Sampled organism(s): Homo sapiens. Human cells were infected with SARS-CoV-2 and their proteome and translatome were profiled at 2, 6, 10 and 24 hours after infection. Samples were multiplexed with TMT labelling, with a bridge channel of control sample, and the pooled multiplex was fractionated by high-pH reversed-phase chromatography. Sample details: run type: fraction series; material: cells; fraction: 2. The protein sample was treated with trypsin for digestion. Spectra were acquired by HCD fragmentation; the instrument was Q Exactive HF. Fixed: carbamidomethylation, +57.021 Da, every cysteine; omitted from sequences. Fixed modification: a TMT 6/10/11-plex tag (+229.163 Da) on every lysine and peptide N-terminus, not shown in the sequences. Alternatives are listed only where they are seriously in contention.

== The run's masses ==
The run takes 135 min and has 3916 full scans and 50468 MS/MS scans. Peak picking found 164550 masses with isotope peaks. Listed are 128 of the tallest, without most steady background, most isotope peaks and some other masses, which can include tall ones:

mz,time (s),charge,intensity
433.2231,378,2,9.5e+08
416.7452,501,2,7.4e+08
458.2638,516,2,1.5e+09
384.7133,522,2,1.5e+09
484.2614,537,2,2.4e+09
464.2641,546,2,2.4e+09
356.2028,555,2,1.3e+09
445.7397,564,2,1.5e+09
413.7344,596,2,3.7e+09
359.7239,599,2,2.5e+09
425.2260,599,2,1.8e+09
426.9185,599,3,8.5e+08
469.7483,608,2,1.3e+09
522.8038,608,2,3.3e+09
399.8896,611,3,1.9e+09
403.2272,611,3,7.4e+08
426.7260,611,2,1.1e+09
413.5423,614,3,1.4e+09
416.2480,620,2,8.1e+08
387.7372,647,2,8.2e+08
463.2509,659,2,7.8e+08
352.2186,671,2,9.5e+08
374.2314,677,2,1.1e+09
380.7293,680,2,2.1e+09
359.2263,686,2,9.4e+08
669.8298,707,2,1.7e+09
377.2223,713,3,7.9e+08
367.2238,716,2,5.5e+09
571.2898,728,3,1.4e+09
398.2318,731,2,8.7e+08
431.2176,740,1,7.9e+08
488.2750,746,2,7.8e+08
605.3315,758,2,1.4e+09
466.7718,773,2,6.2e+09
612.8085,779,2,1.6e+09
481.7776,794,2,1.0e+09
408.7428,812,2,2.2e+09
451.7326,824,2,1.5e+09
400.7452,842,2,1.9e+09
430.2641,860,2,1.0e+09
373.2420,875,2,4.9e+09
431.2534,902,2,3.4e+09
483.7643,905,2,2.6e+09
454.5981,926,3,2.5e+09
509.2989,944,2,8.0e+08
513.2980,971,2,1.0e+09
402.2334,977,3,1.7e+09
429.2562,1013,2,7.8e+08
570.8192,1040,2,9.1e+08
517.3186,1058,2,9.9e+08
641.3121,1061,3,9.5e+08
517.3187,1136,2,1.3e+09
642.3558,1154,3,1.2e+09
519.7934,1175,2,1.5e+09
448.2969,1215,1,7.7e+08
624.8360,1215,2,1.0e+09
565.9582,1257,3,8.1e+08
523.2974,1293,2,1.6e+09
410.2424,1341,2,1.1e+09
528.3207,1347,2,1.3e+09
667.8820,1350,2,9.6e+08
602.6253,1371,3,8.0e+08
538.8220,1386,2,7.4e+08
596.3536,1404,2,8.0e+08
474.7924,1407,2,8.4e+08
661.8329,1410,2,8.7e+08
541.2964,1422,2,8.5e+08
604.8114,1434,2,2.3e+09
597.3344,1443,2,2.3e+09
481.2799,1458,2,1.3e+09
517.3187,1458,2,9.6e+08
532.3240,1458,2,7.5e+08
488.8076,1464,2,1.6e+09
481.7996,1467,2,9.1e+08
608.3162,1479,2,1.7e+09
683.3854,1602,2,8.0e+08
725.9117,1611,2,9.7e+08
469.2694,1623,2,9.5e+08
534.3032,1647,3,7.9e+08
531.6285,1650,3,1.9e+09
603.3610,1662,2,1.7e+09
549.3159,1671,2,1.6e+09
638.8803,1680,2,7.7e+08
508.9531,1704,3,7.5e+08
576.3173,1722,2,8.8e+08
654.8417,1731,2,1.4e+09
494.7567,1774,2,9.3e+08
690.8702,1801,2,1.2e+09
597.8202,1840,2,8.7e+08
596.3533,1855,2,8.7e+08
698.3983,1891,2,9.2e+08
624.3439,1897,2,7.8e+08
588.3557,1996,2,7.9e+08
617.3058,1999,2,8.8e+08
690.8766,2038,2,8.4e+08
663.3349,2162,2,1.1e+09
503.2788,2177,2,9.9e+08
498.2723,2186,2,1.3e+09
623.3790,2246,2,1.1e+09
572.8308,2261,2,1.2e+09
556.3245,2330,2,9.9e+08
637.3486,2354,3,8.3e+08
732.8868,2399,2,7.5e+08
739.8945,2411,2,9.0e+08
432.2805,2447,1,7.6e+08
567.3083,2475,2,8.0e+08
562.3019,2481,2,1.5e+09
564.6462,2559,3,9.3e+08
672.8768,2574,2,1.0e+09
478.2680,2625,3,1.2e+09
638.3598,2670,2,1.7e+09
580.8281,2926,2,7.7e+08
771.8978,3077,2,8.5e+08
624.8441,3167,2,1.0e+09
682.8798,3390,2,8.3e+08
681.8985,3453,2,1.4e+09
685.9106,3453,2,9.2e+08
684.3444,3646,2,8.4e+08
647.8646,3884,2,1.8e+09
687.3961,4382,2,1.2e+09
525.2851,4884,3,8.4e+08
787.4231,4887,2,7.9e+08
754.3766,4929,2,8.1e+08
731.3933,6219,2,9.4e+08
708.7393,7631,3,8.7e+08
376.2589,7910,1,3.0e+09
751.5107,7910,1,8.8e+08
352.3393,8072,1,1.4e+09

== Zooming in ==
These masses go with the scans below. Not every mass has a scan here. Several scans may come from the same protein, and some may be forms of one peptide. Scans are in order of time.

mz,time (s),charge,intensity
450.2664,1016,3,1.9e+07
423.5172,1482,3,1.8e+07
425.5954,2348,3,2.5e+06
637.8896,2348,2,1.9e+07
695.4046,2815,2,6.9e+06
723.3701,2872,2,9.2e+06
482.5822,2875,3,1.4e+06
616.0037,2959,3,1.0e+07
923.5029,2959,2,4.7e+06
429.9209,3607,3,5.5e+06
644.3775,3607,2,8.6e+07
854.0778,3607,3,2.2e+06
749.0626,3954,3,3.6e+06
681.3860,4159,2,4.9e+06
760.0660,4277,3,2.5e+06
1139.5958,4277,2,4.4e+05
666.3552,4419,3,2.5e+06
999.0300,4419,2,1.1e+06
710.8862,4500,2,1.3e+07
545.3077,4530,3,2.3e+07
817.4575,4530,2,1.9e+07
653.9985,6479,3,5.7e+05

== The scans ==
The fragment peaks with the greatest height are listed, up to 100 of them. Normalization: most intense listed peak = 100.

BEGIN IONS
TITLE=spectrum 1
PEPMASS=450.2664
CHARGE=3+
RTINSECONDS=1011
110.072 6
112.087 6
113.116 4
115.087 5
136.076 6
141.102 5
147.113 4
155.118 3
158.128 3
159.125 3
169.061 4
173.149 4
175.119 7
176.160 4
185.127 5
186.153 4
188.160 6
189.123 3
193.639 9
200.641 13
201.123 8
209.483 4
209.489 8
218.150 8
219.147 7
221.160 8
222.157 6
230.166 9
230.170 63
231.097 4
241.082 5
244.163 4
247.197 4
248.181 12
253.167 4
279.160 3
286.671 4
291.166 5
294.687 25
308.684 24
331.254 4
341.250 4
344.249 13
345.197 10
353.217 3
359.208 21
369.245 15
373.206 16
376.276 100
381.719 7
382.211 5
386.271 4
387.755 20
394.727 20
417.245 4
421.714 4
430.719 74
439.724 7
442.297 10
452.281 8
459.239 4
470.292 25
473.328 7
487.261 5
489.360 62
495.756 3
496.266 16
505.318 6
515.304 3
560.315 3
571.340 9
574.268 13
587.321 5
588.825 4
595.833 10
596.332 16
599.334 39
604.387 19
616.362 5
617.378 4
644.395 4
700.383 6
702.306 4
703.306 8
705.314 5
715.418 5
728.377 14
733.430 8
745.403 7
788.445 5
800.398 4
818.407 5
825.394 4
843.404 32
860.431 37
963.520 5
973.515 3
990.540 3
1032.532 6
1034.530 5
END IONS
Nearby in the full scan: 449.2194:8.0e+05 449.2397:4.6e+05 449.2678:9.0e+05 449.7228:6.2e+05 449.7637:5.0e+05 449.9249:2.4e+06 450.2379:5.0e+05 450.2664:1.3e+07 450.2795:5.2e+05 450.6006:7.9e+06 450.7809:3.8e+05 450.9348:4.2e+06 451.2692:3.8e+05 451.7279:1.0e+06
Matched peaks: 376.276 (y1); 489.360 (y2); 604.387 (y3); 733.430 (y4); 963.520 (y6); 386.271 (b1); 193.639 (b1^2); 244.163 (b2^2); 616.362 (b3); 308.684 (b3^2); 745.403 (b4); 373.206 (b4^2); 860.431 (b5); 430.719 (b5^2); 973.515 (b6); 487.261 (b6^2); 715.418 (y4-18); 470.292 (b2-17); 599.334 (b3-17); 728.377 (b4-17); 843.404 (b5-17); 421.714 (b5-18^2); 231.097 (internal-TE); 112.087 (Imm-R-17); 230.170 (whole tag)
Top hit: RTEEDLK 99%
Protein: Tumor susceptibility gene 101 protein (TSG101, Q99816)

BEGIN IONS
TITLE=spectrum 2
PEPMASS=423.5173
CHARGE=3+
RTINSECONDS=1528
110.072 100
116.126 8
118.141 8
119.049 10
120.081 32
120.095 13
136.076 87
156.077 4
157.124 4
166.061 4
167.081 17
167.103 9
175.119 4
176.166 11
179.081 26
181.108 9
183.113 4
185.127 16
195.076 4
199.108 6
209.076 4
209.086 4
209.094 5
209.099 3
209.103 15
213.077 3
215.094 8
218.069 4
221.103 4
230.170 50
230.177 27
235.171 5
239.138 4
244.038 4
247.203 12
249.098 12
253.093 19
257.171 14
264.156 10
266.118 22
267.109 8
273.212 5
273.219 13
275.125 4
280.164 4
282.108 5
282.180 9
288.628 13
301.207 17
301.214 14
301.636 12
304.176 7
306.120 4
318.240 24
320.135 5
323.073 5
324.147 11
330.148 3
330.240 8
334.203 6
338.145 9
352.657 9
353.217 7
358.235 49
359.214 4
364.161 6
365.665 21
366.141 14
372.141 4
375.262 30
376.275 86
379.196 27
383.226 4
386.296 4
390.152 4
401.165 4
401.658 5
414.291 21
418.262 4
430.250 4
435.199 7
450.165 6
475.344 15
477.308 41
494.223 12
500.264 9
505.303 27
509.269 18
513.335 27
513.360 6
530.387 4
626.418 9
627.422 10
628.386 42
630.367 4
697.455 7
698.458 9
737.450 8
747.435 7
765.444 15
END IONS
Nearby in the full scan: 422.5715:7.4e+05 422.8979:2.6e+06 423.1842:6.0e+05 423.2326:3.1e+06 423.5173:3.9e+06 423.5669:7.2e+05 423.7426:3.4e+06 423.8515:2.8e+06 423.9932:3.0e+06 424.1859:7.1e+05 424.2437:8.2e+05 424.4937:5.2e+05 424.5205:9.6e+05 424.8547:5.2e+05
Matched peaks: -
Top hit: none found

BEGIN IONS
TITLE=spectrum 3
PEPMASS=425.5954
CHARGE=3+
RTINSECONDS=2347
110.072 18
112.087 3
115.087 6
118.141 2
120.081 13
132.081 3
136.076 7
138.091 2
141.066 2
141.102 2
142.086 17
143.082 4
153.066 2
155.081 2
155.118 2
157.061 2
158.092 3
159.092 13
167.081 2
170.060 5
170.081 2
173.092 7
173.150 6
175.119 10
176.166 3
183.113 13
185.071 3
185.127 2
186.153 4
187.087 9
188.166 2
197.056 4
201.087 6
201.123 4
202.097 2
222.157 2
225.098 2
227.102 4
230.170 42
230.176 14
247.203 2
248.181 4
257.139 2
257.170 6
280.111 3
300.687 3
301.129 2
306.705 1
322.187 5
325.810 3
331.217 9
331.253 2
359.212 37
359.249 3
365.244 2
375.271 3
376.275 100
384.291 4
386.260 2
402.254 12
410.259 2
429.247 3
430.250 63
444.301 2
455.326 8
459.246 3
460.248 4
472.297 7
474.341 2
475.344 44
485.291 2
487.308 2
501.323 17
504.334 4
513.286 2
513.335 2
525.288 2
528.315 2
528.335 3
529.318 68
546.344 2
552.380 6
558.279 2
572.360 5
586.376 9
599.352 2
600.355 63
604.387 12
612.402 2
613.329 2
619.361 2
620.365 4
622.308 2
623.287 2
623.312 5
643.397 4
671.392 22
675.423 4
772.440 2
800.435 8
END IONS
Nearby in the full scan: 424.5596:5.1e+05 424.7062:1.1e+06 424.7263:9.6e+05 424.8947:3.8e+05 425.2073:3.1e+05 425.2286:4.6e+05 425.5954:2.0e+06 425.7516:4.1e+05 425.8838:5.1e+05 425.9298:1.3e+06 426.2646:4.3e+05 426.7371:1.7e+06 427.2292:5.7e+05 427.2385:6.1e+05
Matched peaks: 376.275 (y1); 475.344 (y2); 604.387 (y3); 675.423 (y4); 359.212 (b1); 430.250 (b2); 529.318 (b3); 600.355 (b4); 671.392 (b5); 800.435 (b6); 359.249 (y1-17); 586.376 (y3-18); 331.217 (a1); 402.254 (a2); 501.323 (a3); 572.360 (a4); 643.397 (a5); 772.440 (a6); 115.087 (internal-AA-28); 143.082 (internal-AA); 173.092 (internal-AE-28); 201.087 (internal-AE); 230.170 (whole tag)
Top hit: EAVAAEVK 99%
Protein: High mobility group nucleosome-binding domain-containing protein 5 (HMGN5, P82970)

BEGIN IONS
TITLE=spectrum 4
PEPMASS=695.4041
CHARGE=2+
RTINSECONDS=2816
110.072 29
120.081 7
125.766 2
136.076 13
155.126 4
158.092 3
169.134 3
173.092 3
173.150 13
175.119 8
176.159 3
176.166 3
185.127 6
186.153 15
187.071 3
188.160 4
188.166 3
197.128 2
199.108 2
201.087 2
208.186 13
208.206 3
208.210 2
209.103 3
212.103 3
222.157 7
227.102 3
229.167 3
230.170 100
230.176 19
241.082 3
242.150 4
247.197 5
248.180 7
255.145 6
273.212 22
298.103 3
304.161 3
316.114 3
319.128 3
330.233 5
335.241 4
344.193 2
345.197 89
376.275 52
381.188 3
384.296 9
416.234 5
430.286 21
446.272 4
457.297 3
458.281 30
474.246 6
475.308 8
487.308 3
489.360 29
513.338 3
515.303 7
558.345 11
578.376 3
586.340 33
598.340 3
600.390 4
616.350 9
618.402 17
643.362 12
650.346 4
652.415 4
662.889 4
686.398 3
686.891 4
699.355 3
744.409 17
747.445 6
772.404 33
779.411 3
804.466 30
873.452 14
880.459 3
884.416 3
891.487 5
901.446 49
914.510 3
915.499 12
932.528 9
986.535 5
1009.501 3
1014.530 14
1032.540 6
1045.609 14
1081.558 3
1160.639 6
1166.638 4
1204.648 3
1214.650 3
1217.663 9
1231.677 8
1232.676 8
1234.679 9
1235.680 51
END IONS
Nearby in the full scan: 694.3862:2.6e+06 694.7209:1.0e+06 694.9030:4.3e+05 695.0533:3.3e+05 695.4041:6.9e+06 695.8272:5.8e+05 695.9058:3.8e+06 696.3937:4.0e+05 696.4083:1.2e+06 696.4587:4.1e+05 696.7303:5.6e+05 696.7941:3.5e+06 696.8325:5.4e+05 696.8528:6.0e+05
Matched peaks: 376.275 (y1); 489.360 (y2); 618.402 (y3); 747.445 (y4); 804.466 (y5); 932.528 (y6); 1045.609 (y7); 345.197 (b1); 458.281 (b2); 586.340 (b3); 643.362 (b4); 772.404 (b5); 901.446 (b6); 1014.530 (b7); 600.390 (y3-18); 914.510 (y6-18); 915.499 (y6-17); 884.416 (b6-17); 430.286 (a2); 558.345 (a3); 744.409 (a5); 873.452 (a6); 986.535 (a7); 686.398 (prec-18^2); 686.891 (prec-17^2); 187.071 (internal-GE); 242.150 (internal-LQ); 298.103 (internal-GEE-18); 316.114 (internal-GEE); 230.170 (whole tag)
Top hit: DLQGEEIK 99%
Protein: Fanconi anemia group D2 protein (FANCD2, Q9BXW9)

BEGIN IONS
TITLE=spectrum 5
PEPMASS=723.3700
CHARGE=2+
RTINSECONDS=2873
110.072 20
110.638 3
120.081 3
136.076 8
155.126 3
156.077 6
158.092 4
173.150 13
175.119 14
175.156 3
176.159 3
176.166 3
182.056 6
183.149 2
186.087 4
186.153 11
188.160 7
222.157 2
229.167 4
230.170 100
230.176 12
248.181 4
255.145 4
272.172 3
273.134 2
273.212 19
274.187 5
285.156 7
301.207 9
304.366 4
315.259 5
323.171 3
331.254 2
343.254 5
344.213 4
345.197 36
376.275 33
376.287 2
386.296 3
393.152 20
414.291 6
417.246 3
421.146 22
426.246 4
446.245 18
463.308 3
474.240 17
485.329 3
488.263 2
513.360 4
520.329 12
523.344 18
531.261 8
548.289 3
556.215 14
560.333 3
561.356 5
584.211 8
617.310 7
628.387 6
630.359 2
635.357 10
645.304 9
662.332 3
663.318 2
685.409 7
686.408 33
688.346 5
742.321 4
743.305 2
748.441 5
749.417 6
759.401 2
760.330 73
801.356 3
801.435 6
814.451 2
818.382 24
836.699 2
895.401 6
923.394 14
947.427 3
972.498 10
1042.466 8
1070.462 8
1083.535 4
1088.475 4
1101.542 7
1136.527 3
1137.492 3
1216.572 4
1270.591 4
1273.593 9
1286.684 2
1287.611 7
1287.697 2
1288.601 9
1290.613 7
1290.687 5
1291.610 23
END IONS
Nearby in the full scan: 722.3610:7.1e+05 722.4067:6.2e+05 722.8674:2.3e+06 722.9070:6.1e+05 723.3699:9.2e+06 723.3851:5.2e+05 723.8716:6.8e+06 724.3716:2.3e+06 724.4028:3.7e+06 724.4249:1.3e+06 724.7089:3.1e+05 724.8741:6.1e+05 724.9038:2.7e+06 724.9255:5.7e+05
Matched peaks: 376.275 (y1); 523.344 (y2); 686.408 (y3); 801.435 (y4); 972.498 (y6); 1101.542 (y7); 345.197 (b1); 474.240 (b2); 531.261 (b3); 645.304 (b4); 760.330 (b5); 923.394 (b6); 1070.462 (b7); 1083.535 (y7-18); 742.321 (b5-18); 743.305 (b5-17); 446.245 (a2); 617.310 (a4); 895.401 (a6); 1042.466 (a7); 120.081 (Imm-F); 136.076 (Imm-Y); 230.170 (whole tag)
Top hit: DEGNDYFK 99%
Protein: Tetratricopeptide repeat protein 4 (TTC4, O95801)
Likely also present: LAAAEETAVSPR [z=2] - 175.119 (y1); 272.172 (y2); 414.291 (b2); 485.329 (b3); 630.359 (y6); 685.409 (b5); 759.401 (y7); 814.451 (b6)

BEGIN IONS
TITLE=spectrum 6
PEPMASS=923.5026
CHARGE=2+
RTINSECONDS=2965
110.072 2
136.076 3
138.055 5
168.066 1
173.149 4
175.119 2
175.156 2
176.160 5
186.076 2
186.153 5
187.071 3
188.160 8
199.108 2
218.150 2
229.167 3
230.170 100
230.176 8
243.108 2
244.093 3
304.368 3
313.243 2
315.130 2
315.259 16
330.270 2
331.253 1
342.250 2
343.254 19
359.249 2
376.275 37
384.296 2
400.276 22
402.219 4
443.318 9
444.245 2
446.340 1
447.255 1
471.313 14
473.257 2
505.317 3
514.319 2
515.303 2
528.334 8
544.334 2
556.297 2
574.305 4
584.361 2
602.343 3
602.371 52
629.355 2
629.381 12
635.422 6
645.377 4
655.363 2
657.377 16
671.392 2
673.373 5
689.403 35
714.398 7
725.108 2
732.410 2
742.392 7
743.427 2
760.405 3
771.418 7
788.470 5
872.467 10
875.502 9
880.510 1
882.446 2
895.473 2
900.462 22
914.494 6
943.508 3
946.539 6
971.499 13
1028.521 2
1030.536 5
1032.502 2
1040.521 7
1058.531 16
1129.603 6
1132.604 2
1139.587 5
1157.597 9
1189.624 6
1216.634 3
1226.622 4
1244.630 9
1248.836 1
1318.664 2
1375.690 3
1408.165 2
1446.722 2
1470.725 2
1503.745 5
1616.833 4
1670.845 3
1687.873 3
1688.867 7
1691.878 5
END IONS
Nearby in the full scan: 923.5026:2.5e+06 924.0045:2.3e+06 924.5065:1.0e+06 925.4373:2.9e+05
Matched peaks: 376.275 (y1); 505.317 (y2); 602.371 (y3); 689.403 (y4); 788.470 (y5); 875.502 (y6); 946.539 (y7); 1132.604 (y9); 1189.624 (y10); 1318.664 (y11); 1375.690 (y12); 1446.722 (y13); 1503.745 (y14); 343.254 (b1); 400.276 (b2); 471.313 (b3); 528.334 (b4); 657.377 (b5); 714.398 (b6); 771.418 (b7); 900.462 (b8); 971.499 (b9); 1058.531 (b10); 1157.597 (b11); 1244.630 (b12); 1470.725 (b14); 359.249 (y1-17); 584.361 (y3-18); 671.392 (y4-18); 882.446 (b8-18); 1040.521 (b10-18); 1139.587 (b11-18); 1226.622 (b12-18); 315.259 (a1); 443.318 (a3); 629.381 (a5); 743.427 (a7); 872.467 (a8); 943.508 (a9); 1030.536 (a10); 1129.603 (a11); 1216.634 (a12); 914.494 (prec-18^2); 187.071 (internal-GE); 244.093 (internal-GEG); 315.130 (internal-GAGE); 230.170 (whole tag)
Top hit: LGAGEGGEASVSPEK 99%
Protein: Treacle protein (TCOF1, Q13428)

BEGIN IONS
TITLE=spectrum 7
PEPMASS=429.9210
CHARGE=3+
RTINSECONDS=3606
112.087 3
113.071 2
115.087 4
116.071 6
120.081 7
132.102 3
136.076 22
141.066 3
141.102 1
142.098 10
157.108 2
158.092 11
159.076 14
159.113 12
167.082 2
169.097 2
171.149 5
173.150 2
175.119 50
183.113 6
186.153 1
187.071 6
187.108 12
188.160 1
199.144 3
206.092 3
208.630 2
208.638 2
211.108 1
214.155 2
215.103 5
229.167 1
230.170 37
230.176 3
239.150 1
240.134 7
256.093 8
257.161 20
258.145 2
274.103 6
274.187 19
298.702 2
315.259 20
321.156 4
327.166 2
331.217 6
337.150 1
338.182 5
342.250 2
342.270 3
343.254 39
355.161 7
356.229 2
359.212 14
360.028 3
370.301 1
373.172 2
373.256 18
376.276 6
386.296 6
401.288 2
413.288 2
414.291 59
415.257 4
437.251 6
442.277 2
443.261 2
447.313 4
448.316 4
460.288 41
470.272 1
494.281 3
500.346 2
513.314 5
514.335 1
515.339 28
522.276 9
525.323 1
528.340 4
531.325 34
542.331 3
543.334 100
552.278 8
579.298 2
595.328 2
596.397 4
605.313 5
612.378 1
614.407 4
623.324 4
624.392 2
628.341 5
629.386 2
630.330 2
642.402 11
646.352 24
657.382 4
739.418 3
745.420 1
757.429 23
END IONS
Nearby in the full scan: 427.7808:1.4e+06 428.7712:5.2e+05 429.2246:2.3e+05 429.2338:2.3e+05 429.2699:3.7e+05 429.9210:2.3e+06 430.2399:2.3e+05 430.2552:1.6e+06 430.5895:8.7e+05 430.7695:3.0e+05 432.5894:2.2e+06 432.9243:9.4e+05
Matched peaks: 175.119 (y1); 274.187 (y2); 373.256 (y3); 460.288 (y4); 531.325 (y5); 646.352 (y6); 745.420 (y7); 343.254 (b1); 414.291 (b2); 543.334 (b3); 642.402 (b4); 757.429 (b5); 157.108 (y1-18); 158.092 (y1-17); 257.161 (y2-17); 356.229 (y3-17); 442.277 (y4-18); 443.261 (y4-17); 513.314 (y5-18); 628.341 (y6-18); 525.323 (b3-18); 624.392 (b4-18); 739.418 (b5-18); 315.259 (a1); 386.296 (a2); 515.339 (a3); 614.407 (a4); 141.066 (internal-AS-18); 159.076 (internal-AS); 159.113 (internal-SV-28); 169.097 (internal-SV-18); 171.149 (internal-VV-28); 187.071 (internal-DA); 187.108 (internal-SV); 199.144 (internal-VV); 215.103 (internal-VD); 240.134 (internal-ASV-18); 256.093 (internal-DAS-18); 258.145 (internal-ASV); 274.103 (internal-DAS); 373.172 (internal-VDAS); 112.087 (Imm-R-17); 230.170 (whole tag)
Top hit: IAEVDASVVR 99%
Protein: Cytochrome b-c1 complex subunit 1, mitochondrial (UQCRC1, P31930)

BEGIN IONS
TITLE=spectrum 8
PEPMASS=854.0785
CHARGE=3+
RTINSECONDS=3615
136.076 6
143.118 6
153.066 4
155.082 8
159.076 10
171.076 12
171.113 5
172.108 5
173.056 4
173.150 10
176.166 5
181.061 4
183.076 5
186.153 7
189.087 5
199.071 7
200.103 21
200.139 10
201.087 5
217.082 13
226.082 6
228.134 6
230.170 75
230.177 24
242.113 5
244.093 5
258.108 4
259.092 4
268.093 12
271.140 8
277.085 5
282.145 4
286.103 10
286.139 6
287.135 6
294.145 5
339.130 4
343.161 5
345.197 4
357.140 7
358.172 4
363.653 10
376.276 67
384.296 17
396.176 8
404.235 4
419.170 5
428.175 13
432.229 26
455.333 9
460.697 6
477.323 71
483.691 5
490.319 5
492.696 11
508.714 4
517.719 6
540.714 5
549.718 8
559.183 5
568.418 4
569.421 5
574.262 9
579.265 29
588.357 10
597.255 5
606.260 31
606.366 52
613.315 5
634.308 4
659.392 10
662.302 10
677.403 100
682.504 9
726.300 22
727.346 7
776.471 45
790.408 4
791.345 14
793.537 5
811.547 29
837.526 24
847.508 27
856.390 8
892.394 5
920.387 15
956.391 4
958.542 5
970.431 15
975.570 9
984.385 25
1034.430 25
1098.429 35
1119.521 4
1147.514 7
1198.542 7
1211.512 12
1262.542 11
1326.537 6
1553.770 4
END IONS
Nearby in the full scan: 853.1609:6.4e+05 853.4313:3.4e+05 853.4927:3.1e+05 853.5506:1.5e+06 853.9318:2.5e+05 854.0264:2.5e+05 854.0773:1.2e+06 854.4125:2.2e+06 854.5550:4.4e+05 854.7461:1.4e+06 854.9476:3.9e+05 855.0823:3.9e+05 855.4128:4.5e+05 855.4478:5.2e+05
Matched peaks: 376.276 (y1); 477.323 (y2); 606.366 (y3); 677.403 (y4); 776.471 (y5); 847.508 (y6); 975.570 (y7); 432.229 (b2); 579.265 (b3); 726.300 (b4); 984.385 (b6); 1098.429 (b7); 1211.512 (b8); 1326.537 (b9); 588.357 (y3-18); 659.392 (y4-18); 958.542 (y7-17); 662.302 (b4-64); 791.345 (b5-64); 920.387 (b6-64); 1034.430 (b7-64); 1147.514 (b8-64); 1262.542 (b9-64); 404.235 (a2); 956.391 (a6); 143.118 (internal-AV-28); 159.076 (internal-SA); 171.076 (internal-TS-18); 171.113 (internal-AV); 172.108 (internal-AQ-28); 183.076 (internal-AE-18); 189.087 (internal-TS); 199.071 (internal-DT-18); 200.103 (internal-AQ); 200.139 (internal-NI-28); 201.087 (internal-AE); 217.082 (internal-DT); 226.082 (internal-EN-18); 228.134 (internal-NI); 244.093 (internal-EN); 259.092 (internal-EE); 271.140 (internal-AQA); 277.085 (internal-M[Oxidation]E); 287.135 (internal-SAQ); 343.161 (internal-NID); 358.172 (internal-SAQA); 230.170 (whole tag)
Top hit: SDM[Oxidation]M[Oxidation]EENIDTSAQAVAETK 99%
Protein: High mobility group nucleosome-binding domain-containing protein 5 (HMGN5, P82970)

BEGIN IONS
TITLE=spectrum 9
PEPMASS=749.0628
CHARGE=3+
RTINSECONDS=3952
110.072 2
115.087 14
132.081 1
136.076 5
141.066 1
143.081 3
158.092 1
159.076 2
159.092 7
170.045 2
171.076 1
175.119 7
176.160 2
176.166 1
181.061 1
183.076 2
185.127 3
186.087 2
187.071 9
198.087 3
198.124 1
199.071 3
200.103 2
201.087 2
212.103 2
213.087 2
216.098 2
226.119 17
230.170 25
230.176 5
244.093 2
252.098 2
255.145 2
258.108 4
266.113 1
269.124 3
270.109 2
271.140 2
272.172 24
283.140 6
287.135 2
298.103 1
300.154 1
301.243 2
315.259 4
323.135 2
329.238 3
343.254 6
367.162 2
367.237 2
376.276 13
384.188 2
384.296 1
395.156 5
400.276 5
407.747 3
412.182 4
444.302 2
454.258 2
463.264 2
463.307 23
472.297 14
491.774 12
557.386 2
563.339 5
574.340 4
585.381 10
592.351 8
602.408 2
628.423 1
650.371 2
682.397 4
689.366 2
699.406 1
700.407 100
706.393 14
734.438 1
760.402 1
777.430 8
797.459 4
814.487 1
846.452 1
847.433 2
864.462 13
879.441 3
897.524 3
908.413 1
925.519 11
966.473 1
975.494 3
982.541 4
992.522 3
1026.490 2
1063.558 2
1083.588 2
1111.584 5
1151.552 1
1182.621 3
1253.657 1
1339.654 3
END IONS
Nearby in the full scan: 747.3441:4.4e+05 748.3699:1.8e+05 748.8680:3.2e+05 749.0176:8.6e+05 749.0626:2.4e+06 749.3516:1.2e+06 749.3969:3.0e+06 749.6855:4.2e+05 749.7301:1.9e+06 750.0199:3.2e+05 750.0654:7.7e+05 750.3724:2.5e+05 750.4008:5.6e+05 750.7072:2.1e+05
Matched peaks: 376.276 (y1); 463.307 (y2); 592.351 (y3); 706.393 (y4); 777.430 (y5); 864.462 (y6); 992.522 (y7); 1063.558 (y8); 343.254 (b1); 472.297 (b2); 585.381 (b3); 700.407 (b4); 797.459 (b5); 925.519 (b6); 982.541 (b7); 1111.584 (b8); 1182.621 (b9); 1253.657 (b10); 574.340 (y3-18); 689.366 (y4-17); 760.402 (y5-17); 846.452 (y6-18); 847.433 (y6-17); 975.494 (y7-17); 682.397 (b4-18); 315.259 (a1); 444.302 (a2); 557.386 (a3); 897.524 (a6); 1083.588 (a8); 115.087 (internal-AA-28); 141.066 (internal-SA-18); 143.081 (internal-AA); 158.092 (internal-QG-28); 159.076 (internal-SA); 183.076 (internal-EA-18); 186.087 (internal-QG); 187.071 (internal-GE); 198.087 (internal-QS-18); 198.124 (internal-PQ-28); 200.103 (internal-AQ); 201.087 (internal-EA); 213.087 (internal-DP); 216.098 (internal-QS); 226.119 (internal-PQ); 244.093 (internal-NE); 258.108 (internal-GEA); 269.124 (internal-AQS-18); 271.140 (internal-AAQ); 283.140 (internal-PQG); 287.135 (internal-AQS); 412.182 (internal-PQGE); 230.170 (whole tag)
Top hit: IELDPQGEAAQSANESK 99%
Protein: Ligand-dependent corepressor (LCOR, Q96JN0)

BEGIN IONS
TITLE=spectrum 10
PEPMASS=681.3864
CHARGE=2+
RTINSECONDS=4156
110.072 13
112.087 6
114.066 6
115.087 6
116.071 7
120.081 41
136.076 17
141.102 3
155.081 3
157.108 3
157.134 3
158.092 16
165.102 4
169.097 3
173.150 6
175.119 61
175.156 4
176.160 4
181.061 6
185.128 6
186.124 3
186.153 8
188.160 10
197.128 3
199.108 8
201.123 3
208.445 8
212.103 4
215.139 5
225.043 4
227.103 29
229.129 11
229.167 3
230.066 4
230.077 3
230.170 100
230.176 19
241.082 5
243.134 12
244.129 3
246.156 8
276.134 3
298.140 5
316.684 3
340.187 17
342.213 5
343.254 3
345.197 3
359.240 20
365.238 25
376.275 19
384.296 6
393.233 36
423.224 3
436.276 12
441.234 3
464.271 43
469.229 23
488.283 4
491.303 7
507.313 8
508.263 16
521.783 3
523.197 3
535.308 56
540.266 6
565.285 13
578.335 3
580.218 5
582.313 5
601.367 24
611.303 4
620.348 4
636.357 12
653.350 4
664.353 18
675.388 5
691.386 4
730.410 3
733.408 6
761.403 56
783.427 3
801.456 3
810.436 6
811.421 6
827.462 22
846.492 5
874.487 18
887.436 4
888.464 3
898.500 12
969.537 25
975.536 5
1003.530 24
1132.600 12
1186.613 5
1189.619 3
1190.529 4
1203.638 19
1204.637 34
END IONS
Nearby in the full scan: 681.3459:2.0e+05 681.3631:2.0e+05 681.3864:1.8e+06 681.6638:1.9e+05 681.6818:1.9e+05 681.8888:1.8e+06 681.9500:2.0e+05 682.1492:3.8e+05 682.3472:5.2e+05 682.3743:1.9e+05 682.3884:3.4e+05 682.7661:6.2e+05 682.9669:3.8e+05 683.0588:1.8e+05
Matched peaks: 175.119 (y1); 246.156 (y2); 359.240 (y3); 488.283 (y4); 601.367 (y5); 730.410 (y6); 827.462 (y7); 898.500 (y8); 969.537 (y9); 393.233 (b1); 464.271 (b2); 535.308 (b3); 761.403 (b5); 874.487 (b6); 1003.530 (b7); 157.108 (y1-18); 158.092 (y1-17); 229.129 (y2-17); 342.213 (y3-17); 810.436 (y7-17); 365.238 (a1); 436.276 (a2); 507.313 (a3); 733.408 (a5); 846.492 (a6); 975.536 (a7); 141.102 (internal-AP-28); 157.134 (internal-IA-28); 169.097 (internal-AP); 185.128 (internal-IA); 199.108 (internal-PE-28); 215.139 (internal-EL-28); 227.103 (internal-PE); 243.134 (internal-EL); 298.140 (internal-APE); 340.187 (internal-PEL); 469.229 (internal-PELE); 582.313 (internal-PELEI); 653.350 (internal-PELEIA); 112.087 (Imm-R-17); 136.076 (Imm-Y); 230.170 (whole tag)
Top hit: YAAPELEIAR 99%
Protein: Serine incorporator 5 (SERINC5, Q86VE9)

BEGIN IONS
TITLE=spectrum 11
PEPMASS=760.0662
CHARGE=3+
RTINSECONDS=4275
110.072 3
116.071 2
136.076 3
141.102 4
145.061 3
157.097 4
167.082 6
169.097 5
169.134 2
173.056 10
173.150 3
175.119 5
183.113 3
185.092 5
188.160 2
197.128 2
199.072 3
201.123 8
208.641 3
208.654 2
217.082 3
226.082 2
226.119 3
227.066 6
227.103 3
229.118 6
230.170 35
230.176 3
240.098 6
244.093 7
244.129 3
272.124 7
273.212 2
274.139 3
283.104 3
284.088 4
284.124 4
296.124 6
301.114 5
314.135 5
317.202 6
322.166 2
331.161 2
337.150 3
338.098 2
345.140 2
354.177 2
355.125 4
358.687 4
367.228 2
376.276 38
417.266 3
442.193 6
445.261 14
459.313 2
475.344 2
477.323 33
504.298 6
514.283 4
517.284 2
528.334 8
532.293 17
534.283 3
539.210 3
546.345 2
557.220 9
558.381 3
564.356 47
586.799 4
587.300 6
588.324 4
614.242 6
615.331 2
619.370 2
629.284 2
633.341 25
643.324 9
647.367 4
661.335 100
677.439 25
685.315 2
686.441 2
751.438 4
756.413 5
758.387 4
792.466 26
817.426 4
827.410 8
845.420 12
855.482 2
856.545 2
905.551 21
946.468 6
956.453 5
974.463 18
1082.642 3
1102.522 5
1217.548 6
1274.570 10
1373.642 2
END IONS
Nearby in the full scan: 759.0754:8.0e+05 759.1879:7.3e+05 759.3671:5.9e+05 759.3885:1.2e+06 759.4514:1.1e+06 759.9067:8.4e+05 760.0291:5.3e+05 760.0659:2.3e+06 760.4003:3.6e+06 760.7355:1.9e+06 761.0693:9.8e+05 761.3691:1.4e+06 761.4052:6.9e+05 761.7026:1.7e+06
Matched peaks: 376.276 (y1); 477.323 (y2); 564.356 (y3); 677.439 (y4); 792.466 (y5); 905.551 (y6); 317.202 (b1); 445.261 (b2); 532.293 (b3); 661.335 (b4); 758.387 (b5); 845.420 (b6); 974.463 (b7); 1102.522 (b8); 1217.548 (b9); 1274.570 (b10); 1373.642 (b11); 459.313 (y2-18); 546.345 (y3-18); 514.283 (b3-18); 643.324 (b4-18); 827.410 (b6-18); 956.453 (b7-18); 417.266 (a2); 504.298 (a3); 633.341 (a4); 817.426 (a6); 946.468 (a7); 145.061 (internal-DG-28); 157.097 (internal-GV); 167.082 (internal-PS-18); 173.056 (internal-DG); 183.113 (internal-LS-18); 185.092 (internal-PS); 199.072 (internal-SE-18); 201.123 (internal-LS); 217.082 (internal-SE); 227.103 (internal-EP); 229.118 (internal-LD); 244.093 (internal-QD); 272.124 (internal-DGV); 296.124 (internal-SEP-18); 301.114 (internal-QDG); 314.135 (internal-SEP); 345.140 (internal-QSE); 442.193 (internal-QSEP); 557.220 (internal-PSEQD); 614.242 (internal-PSEQDG); 230.170 (whole tag)
Top hit: SQSEPSEQDGVLDLSTK 99%
Protein: Ligand-dependent corepressor (LCOR, Q96JN0)

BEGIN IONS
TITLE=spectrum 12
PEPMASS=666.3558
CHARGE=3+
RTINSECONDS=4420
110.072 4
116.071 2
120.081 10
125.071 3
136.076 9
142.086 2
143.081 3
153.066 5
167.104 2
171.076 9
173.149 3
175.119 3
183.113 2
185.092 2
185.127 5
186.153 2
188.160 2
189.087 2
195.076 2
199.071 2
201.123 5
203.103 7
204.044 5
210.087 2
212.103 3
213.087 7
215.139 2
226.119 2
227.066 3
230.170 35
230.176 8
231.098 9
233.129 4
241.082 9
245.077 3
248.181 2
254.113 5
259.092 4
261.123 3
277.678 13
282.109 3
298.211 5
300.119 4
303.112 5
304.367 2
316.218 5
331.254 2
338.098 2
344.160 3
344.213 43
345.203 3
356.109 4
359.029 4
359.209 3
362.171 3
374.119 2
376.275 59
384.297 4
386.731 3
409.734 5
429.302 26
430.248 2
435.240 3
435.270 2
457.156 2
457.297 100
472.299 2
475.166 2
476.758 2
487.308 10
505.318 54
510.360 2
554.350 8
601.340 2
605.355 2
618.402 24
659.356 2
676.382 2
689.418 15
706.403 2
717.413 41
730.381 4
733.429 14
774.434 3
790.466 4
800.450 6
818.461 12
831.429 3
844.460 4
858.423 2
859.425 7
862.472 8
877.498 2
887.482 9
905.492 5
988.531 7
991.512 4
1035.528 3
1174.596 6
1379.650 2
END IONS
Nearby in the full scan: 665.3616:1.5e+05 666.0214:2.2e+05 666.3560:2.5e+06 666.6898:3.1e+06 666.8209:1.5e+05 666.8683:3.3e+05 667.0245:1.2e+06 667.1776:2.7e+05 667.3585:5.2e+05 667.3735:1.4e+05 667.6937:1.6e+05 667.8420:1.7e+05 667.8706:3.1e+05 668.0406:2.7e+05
Matched peaks: 376.275 (y1); 505.318 (y2); 618.402 (y3); 733.429 (y4); 862.472 (y5); 991.512 (y6); 344.213 (b1); 457.297 (b2); 554.350 (b3); 717.413 (b4); 818.461 (b5); 905.492 (b6); 1379.650 (b10); 487.308 (y2-18); 844.460 (y5-18); 800.450 (b5-18); 887.482 (b6-18); 988.531 (b7-18); 316.218 (a1); 429.302 (a2); 689.418 (a4); 790.466 (a5); 877.498 (a6); 171.076 (internal-TS-18); 189.087 (internal-TS); 203.103 (internal-TE-28); 213.087 (internal-TE-18); 227.066 (internal-ED-18); 231.098 (internal-TE); 233.129 (internal-PY-28); 241.082 (internal-EE-18); 245.077 (internal-ED); 259.092 (internal-EE); 261.123 (internal-PY); 344.160 (internal-PYT-18); 356.109 (internal-EED-18); 362.171 (internal-PYT); 374.119 (internal-EED); 475.166 (internal-TEED); 136.076 (Imm-Y); 230.170 (whole tag)
Top hit: NLPYTSTEEDLEK 99%
Protein: Probable RNA-binding protein 19 (RBM19, Q9Y4C8)

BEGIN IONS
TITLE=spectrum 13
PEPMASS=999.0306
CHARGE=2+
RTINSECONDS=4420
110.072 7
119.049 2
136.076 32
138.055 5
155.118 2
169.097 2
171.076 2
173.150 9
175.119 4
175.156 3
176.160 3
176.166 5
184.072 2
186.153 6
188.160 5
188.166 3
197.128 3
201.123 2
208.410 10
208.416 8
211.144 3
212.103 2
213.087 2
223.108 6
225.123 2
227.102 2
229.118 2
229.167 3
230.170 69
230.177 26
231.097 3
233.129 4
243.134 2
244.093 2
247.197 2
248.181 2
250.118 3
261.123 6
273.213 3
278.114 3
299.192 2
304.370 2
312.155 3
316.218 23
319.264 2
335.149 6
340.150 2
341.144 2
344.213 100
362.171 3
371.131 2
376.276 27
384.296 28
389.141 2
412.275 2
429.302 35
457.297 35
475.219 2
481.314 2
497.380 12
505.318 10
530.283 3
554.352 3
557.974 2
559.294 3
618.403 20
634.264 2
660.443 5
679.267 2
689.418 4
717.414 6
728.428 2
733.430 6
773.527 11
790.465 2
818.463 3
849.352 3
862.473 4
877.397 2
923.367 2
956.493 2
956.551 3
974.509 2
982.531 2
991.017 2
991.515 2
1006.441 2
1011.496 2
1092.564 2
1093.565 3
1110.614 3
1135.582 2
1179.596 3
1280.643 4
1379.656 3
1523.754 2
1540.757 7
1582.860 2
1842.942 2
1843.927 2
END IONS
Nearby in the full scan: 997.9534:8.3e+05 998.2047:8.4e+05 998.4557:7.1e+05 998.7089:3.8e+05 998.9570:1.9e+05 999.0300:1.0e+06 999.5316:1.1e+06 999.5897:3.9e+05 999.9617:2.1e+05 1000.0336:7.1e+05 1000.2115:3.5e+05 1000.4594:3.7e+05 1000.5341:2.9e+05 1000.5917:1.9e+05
The same neutral mass as scan 12, in a different charge state and at about the same time. Shared peaks include scan 12's b5, b10, y1, y2, y3, y4, y5 and y6.
Matched peaks: 376.276 (y1); 505.318 (y2); 618.403 (y3); 733.430 (y4); 862.473 (y5); 991.515 (y6); 1092.564 (y7); 1179.596 (y8); 1280.643 (y9); 1540.757 (y11); 344.213 (b1); 457.297 (b2); 554.352 (b3); 717.414 (b4); 818.463 (b5); 1135.582 (b8); 1379.656 (b10); 316.218 (a1); 429.302 (a2); 689.418 (a4); 790.465 (a5); 201.123 (internal-DL-28); 211.144 (internal-LP); 213.087 (internal-TE-18); 225.123 (internal-LE-18); 229.118 (internal-DL); 231.097 (internal-TE); 233.129 (internal-PY-28); 243.134 (internal-LE); 261.123 (internal-PY); 362.171 (internal-PYT); 136.076 (Imm-Y); 230.170 (whole tag); 1093.565 (y7 isotope)
Top hit: NLPYTSTEEDLEK 99%
Protein: Probable RNA-binding protein 19 (RBM19, Q9Y4C8)

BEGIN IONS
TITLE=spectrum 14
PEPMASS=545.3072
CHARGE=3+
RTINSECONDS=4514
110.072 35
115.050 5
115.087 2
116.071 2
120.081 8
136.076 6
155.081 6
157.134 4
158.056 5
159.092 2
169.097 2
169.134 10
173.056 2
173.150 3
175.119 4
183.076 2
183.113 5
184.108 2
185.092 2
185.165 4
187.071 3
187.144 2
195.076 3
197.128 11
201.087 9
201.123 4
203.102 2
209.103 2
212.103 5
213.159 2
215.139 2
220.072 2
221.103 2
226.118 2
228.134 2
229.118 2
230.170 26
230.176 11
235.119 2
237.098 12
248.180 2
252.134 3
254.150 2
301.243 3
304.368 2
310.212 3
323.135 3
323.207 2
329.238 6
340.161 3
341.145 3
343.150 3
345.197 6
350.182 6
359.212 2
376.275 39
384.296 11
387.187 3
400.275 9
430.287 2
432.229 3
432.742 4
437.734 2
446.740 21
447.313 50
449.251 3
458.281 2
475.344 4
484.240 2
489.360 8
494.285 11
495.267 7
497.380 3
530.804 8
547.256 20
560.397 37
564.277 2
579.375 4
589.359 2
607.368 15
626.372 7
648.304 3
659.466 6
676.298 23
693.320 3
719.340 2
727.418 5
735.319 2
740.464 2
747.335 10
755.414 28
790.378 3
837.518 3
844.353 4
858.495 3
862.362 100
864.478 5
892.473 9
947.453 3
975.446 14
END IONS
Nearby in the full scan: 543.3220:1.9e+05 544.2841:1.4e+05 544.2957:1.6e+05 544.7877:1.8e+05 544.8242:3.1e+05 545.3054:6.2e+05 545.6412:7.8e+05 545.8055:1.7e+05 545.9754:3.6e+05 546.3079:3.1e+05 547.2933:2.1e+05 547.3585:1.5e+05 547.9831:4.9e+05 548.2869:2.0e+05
Matched peaks: 376.275 (y1); 447.313 (y2); 560.397 (y3); 659.466 (y4); 345.197 (b1); 432.229 (b2); 547.256 (b3); 676.298 (b4); 747.335 (b5); 862.362 (b6); 975.446 (b7); 430.287 (y2-17); 844.353 (b6-18); 648.304 (a4); 719.340 (a5); 947.453 (a7); 183.076 (internal-EA-18); 185.165 (internal-LV-28); 187.071 (internal-AD); 201.087 (internal-EA); 201.123 (internal-DL-28); 213.159 (internal-LV); 229.118 (internal-DL); 230.170 (whole tag)
Top hit: DSDEADLVLAK 99%
Protein: Chromobox protein homolog 3 (CBX3, Q13185)

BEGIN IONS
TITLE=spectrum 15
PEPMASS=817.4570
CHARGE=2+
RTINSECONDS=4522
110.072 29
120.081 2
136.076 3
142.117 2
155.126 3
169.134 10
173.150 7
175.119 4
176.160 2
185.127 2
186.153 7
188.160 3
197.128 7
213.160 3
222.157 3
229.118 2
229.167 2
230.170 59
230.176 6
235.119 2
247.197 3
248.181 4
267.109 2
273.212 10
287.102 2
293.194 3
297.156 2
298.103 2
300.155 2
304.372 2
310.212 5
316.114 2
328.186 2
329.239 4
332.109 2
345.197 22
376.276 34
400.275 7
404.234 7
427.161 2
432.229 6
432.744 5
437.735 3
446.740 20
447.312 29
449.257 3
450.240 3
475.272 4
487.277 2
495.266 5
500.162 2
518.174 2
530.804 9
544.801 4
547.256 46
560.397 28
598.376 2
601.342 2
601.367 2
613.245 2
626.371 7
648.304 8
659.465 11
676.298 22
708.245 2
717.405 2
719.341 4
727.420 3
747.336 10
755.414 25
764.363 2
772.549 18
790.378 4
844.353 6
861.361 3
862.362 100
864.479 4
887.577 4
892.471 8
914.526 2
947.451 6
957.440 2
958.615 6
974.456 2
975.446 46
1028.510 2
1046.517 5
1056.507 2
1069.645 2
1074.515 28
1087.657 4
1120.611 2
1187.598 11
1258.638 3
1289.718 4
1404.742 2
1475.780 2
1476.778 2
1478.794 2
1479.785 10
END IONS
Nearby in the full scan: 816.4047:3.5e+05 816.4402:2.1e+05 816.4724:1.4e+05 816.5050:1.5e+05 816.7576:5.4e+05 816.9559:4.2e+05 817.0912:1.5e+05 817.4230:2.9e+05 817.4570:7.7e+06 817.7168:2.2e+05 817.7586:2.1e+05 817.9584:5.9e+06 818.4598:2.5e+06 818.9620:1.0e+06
Same neutral mass as scan 14, at another charge and at about the same time. Shared peaks include scan 14's b4, b5, b6, b7, y1, y2, y3 and y4.
Matched peaks: 376.276 (y1); 447.312 (y2); 560.397 (y3); 659.465 (y4); 772.549 (y5); 887.577 (y6); 958.615 (y7); 1087.657 (y8); 1289.718 (y10); 345.197 (b1); 432.229 (b2); 547.256 (b3); 676.298 (b4); 747.336 (b5); 862.362 (b6); 975.446 (b7); 1074.515 (b8); 1187.598 (b9); 1258.638 (b10); 1069.645 (y8-18); 844.353 (b6-18); 957.440 (b7-18); 1056.507 (b8-18); 404.234 (a2); 648.304 (a4); 719.341 (a5); 947.451 (a7); 1046.517 (a8); 185.127 (internal-LA); 213.160 (internal-LV); 229.118 (internal-DL); 298.103 (internal-DEA-18); 300.155 (internal-ADL); 316.114 (internal-DEA); 328.186 (internal-DLV); 332.109 (internal-SDE); 230.170 (whole tag)
Top hit: DSDEADLVLAK 99%
Protein: Chromobox protein homolog 3 (CBX3, Q13185)

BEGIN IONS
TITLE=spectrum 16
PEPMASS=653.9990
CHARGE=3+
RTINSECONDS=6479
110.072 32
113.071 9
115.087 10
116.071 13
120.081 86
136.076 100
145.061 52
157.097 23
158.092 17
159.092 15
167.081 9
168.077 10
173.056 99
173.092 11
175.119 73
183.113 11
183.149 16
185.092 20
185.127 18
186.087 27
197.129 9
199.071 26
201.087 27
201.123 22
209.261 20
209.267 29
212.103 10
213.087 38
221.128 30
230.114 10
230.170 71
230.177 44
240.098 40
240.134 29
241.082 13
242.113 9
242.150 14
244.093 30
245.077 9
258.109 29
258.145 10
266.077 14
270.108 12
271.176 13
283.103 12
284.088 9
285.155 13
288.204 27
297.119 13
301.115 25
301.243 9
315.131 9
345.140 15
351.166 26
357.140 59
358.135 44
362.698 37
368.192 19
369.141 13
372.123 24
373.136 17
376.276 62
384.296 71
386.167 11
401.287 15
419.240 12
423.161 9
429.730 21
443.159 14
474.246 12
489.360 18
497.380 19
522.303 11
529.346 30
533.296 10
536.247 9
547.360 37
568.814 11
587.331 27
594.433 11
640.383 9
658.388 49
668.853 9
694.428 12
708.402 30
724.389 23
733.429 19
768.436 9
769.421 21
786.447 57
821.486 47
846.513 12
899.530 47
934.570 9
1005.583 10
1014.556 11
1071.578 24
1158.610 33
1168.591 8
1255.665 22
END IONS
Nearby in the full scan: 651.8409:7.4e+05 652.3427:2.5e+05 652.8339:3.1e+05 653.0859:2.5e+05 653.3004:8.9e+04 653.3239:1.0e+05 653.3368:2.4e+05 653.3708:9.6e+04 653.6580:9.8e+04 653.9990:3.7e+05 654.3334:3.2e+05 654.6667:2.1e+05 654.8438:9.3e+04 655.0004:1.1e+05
Matched peaks: -
Top hit: unknown

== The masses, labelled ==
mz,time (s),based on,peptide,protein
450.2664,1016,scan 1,RTEEDLK,TSG101
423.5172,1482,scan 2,no label,-
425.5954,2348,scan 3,EAVAAEVK,HMGN5
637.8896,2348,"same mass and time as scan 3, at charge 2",EAVAAEVK,HMGN5
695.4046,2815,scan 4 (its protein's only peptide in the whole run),DLQGEEIK,FANCD2 (rests on one peptide)
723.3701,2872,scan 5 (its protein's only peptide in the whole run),DEGNDYFK,TTC4 (rests on one peptide)
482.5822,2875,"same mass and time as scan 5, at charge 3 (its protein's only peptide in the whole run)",DEGNDYFK,TTC4 (rests on one peptide)
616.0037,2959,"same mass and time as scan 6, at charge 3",LGAGEGGEASVSPEK,TCOF1
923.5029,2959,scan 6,LGAGEGGEASVSPEK,TCOF1
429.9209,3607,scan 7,IAEVDASVVR,UQCRC1
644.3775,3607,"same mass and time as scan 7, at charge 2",IAEVDASVVR,UQCRC1
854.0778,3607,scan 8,SDM[Oxidation]M[Oxidation]EENIDTSAQAVAETK,HMGN5
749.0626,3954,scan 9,IELDPQGEAAQSANESK,LCOR
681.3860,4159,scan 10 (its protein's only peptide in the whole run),YAAPELEIAR,SERINC5 (rests on one peptide)
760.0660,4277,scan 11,SQSEPSEQDGVLDLSTK,LCOR
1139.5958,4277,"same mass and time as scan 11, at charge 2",SQSEPSEQDGVLDLSTK,LCOR
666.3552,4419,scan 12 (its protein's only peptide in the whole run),NLPYTSTEEDLEK,RBM19 (rests on one peptide)
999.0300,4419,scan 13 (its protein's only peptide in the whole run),NLPYTSTEEDLEK,RBM19 (rests on one peptide)
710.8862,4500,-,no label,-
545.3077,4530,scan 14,DSDEADLVLAK,CBX3
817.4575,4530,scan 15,DSDEADLVLAK,CBX3
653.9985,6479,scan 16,no label,-

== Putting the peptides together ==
- Scans 3 and 8: 2 peptides of High mobility group nucleosome-binding domain-containing protein 5 (HMGN5, P82970). These scans cover residues 49-67 and 117-124 of its 282 residues.
- Scans 9 and 11: 2 peptides of Ligand-dependent corepressor (LCOR, Q96JN0). These scans cover residues 72-88 and 415-431 of its 433 residues.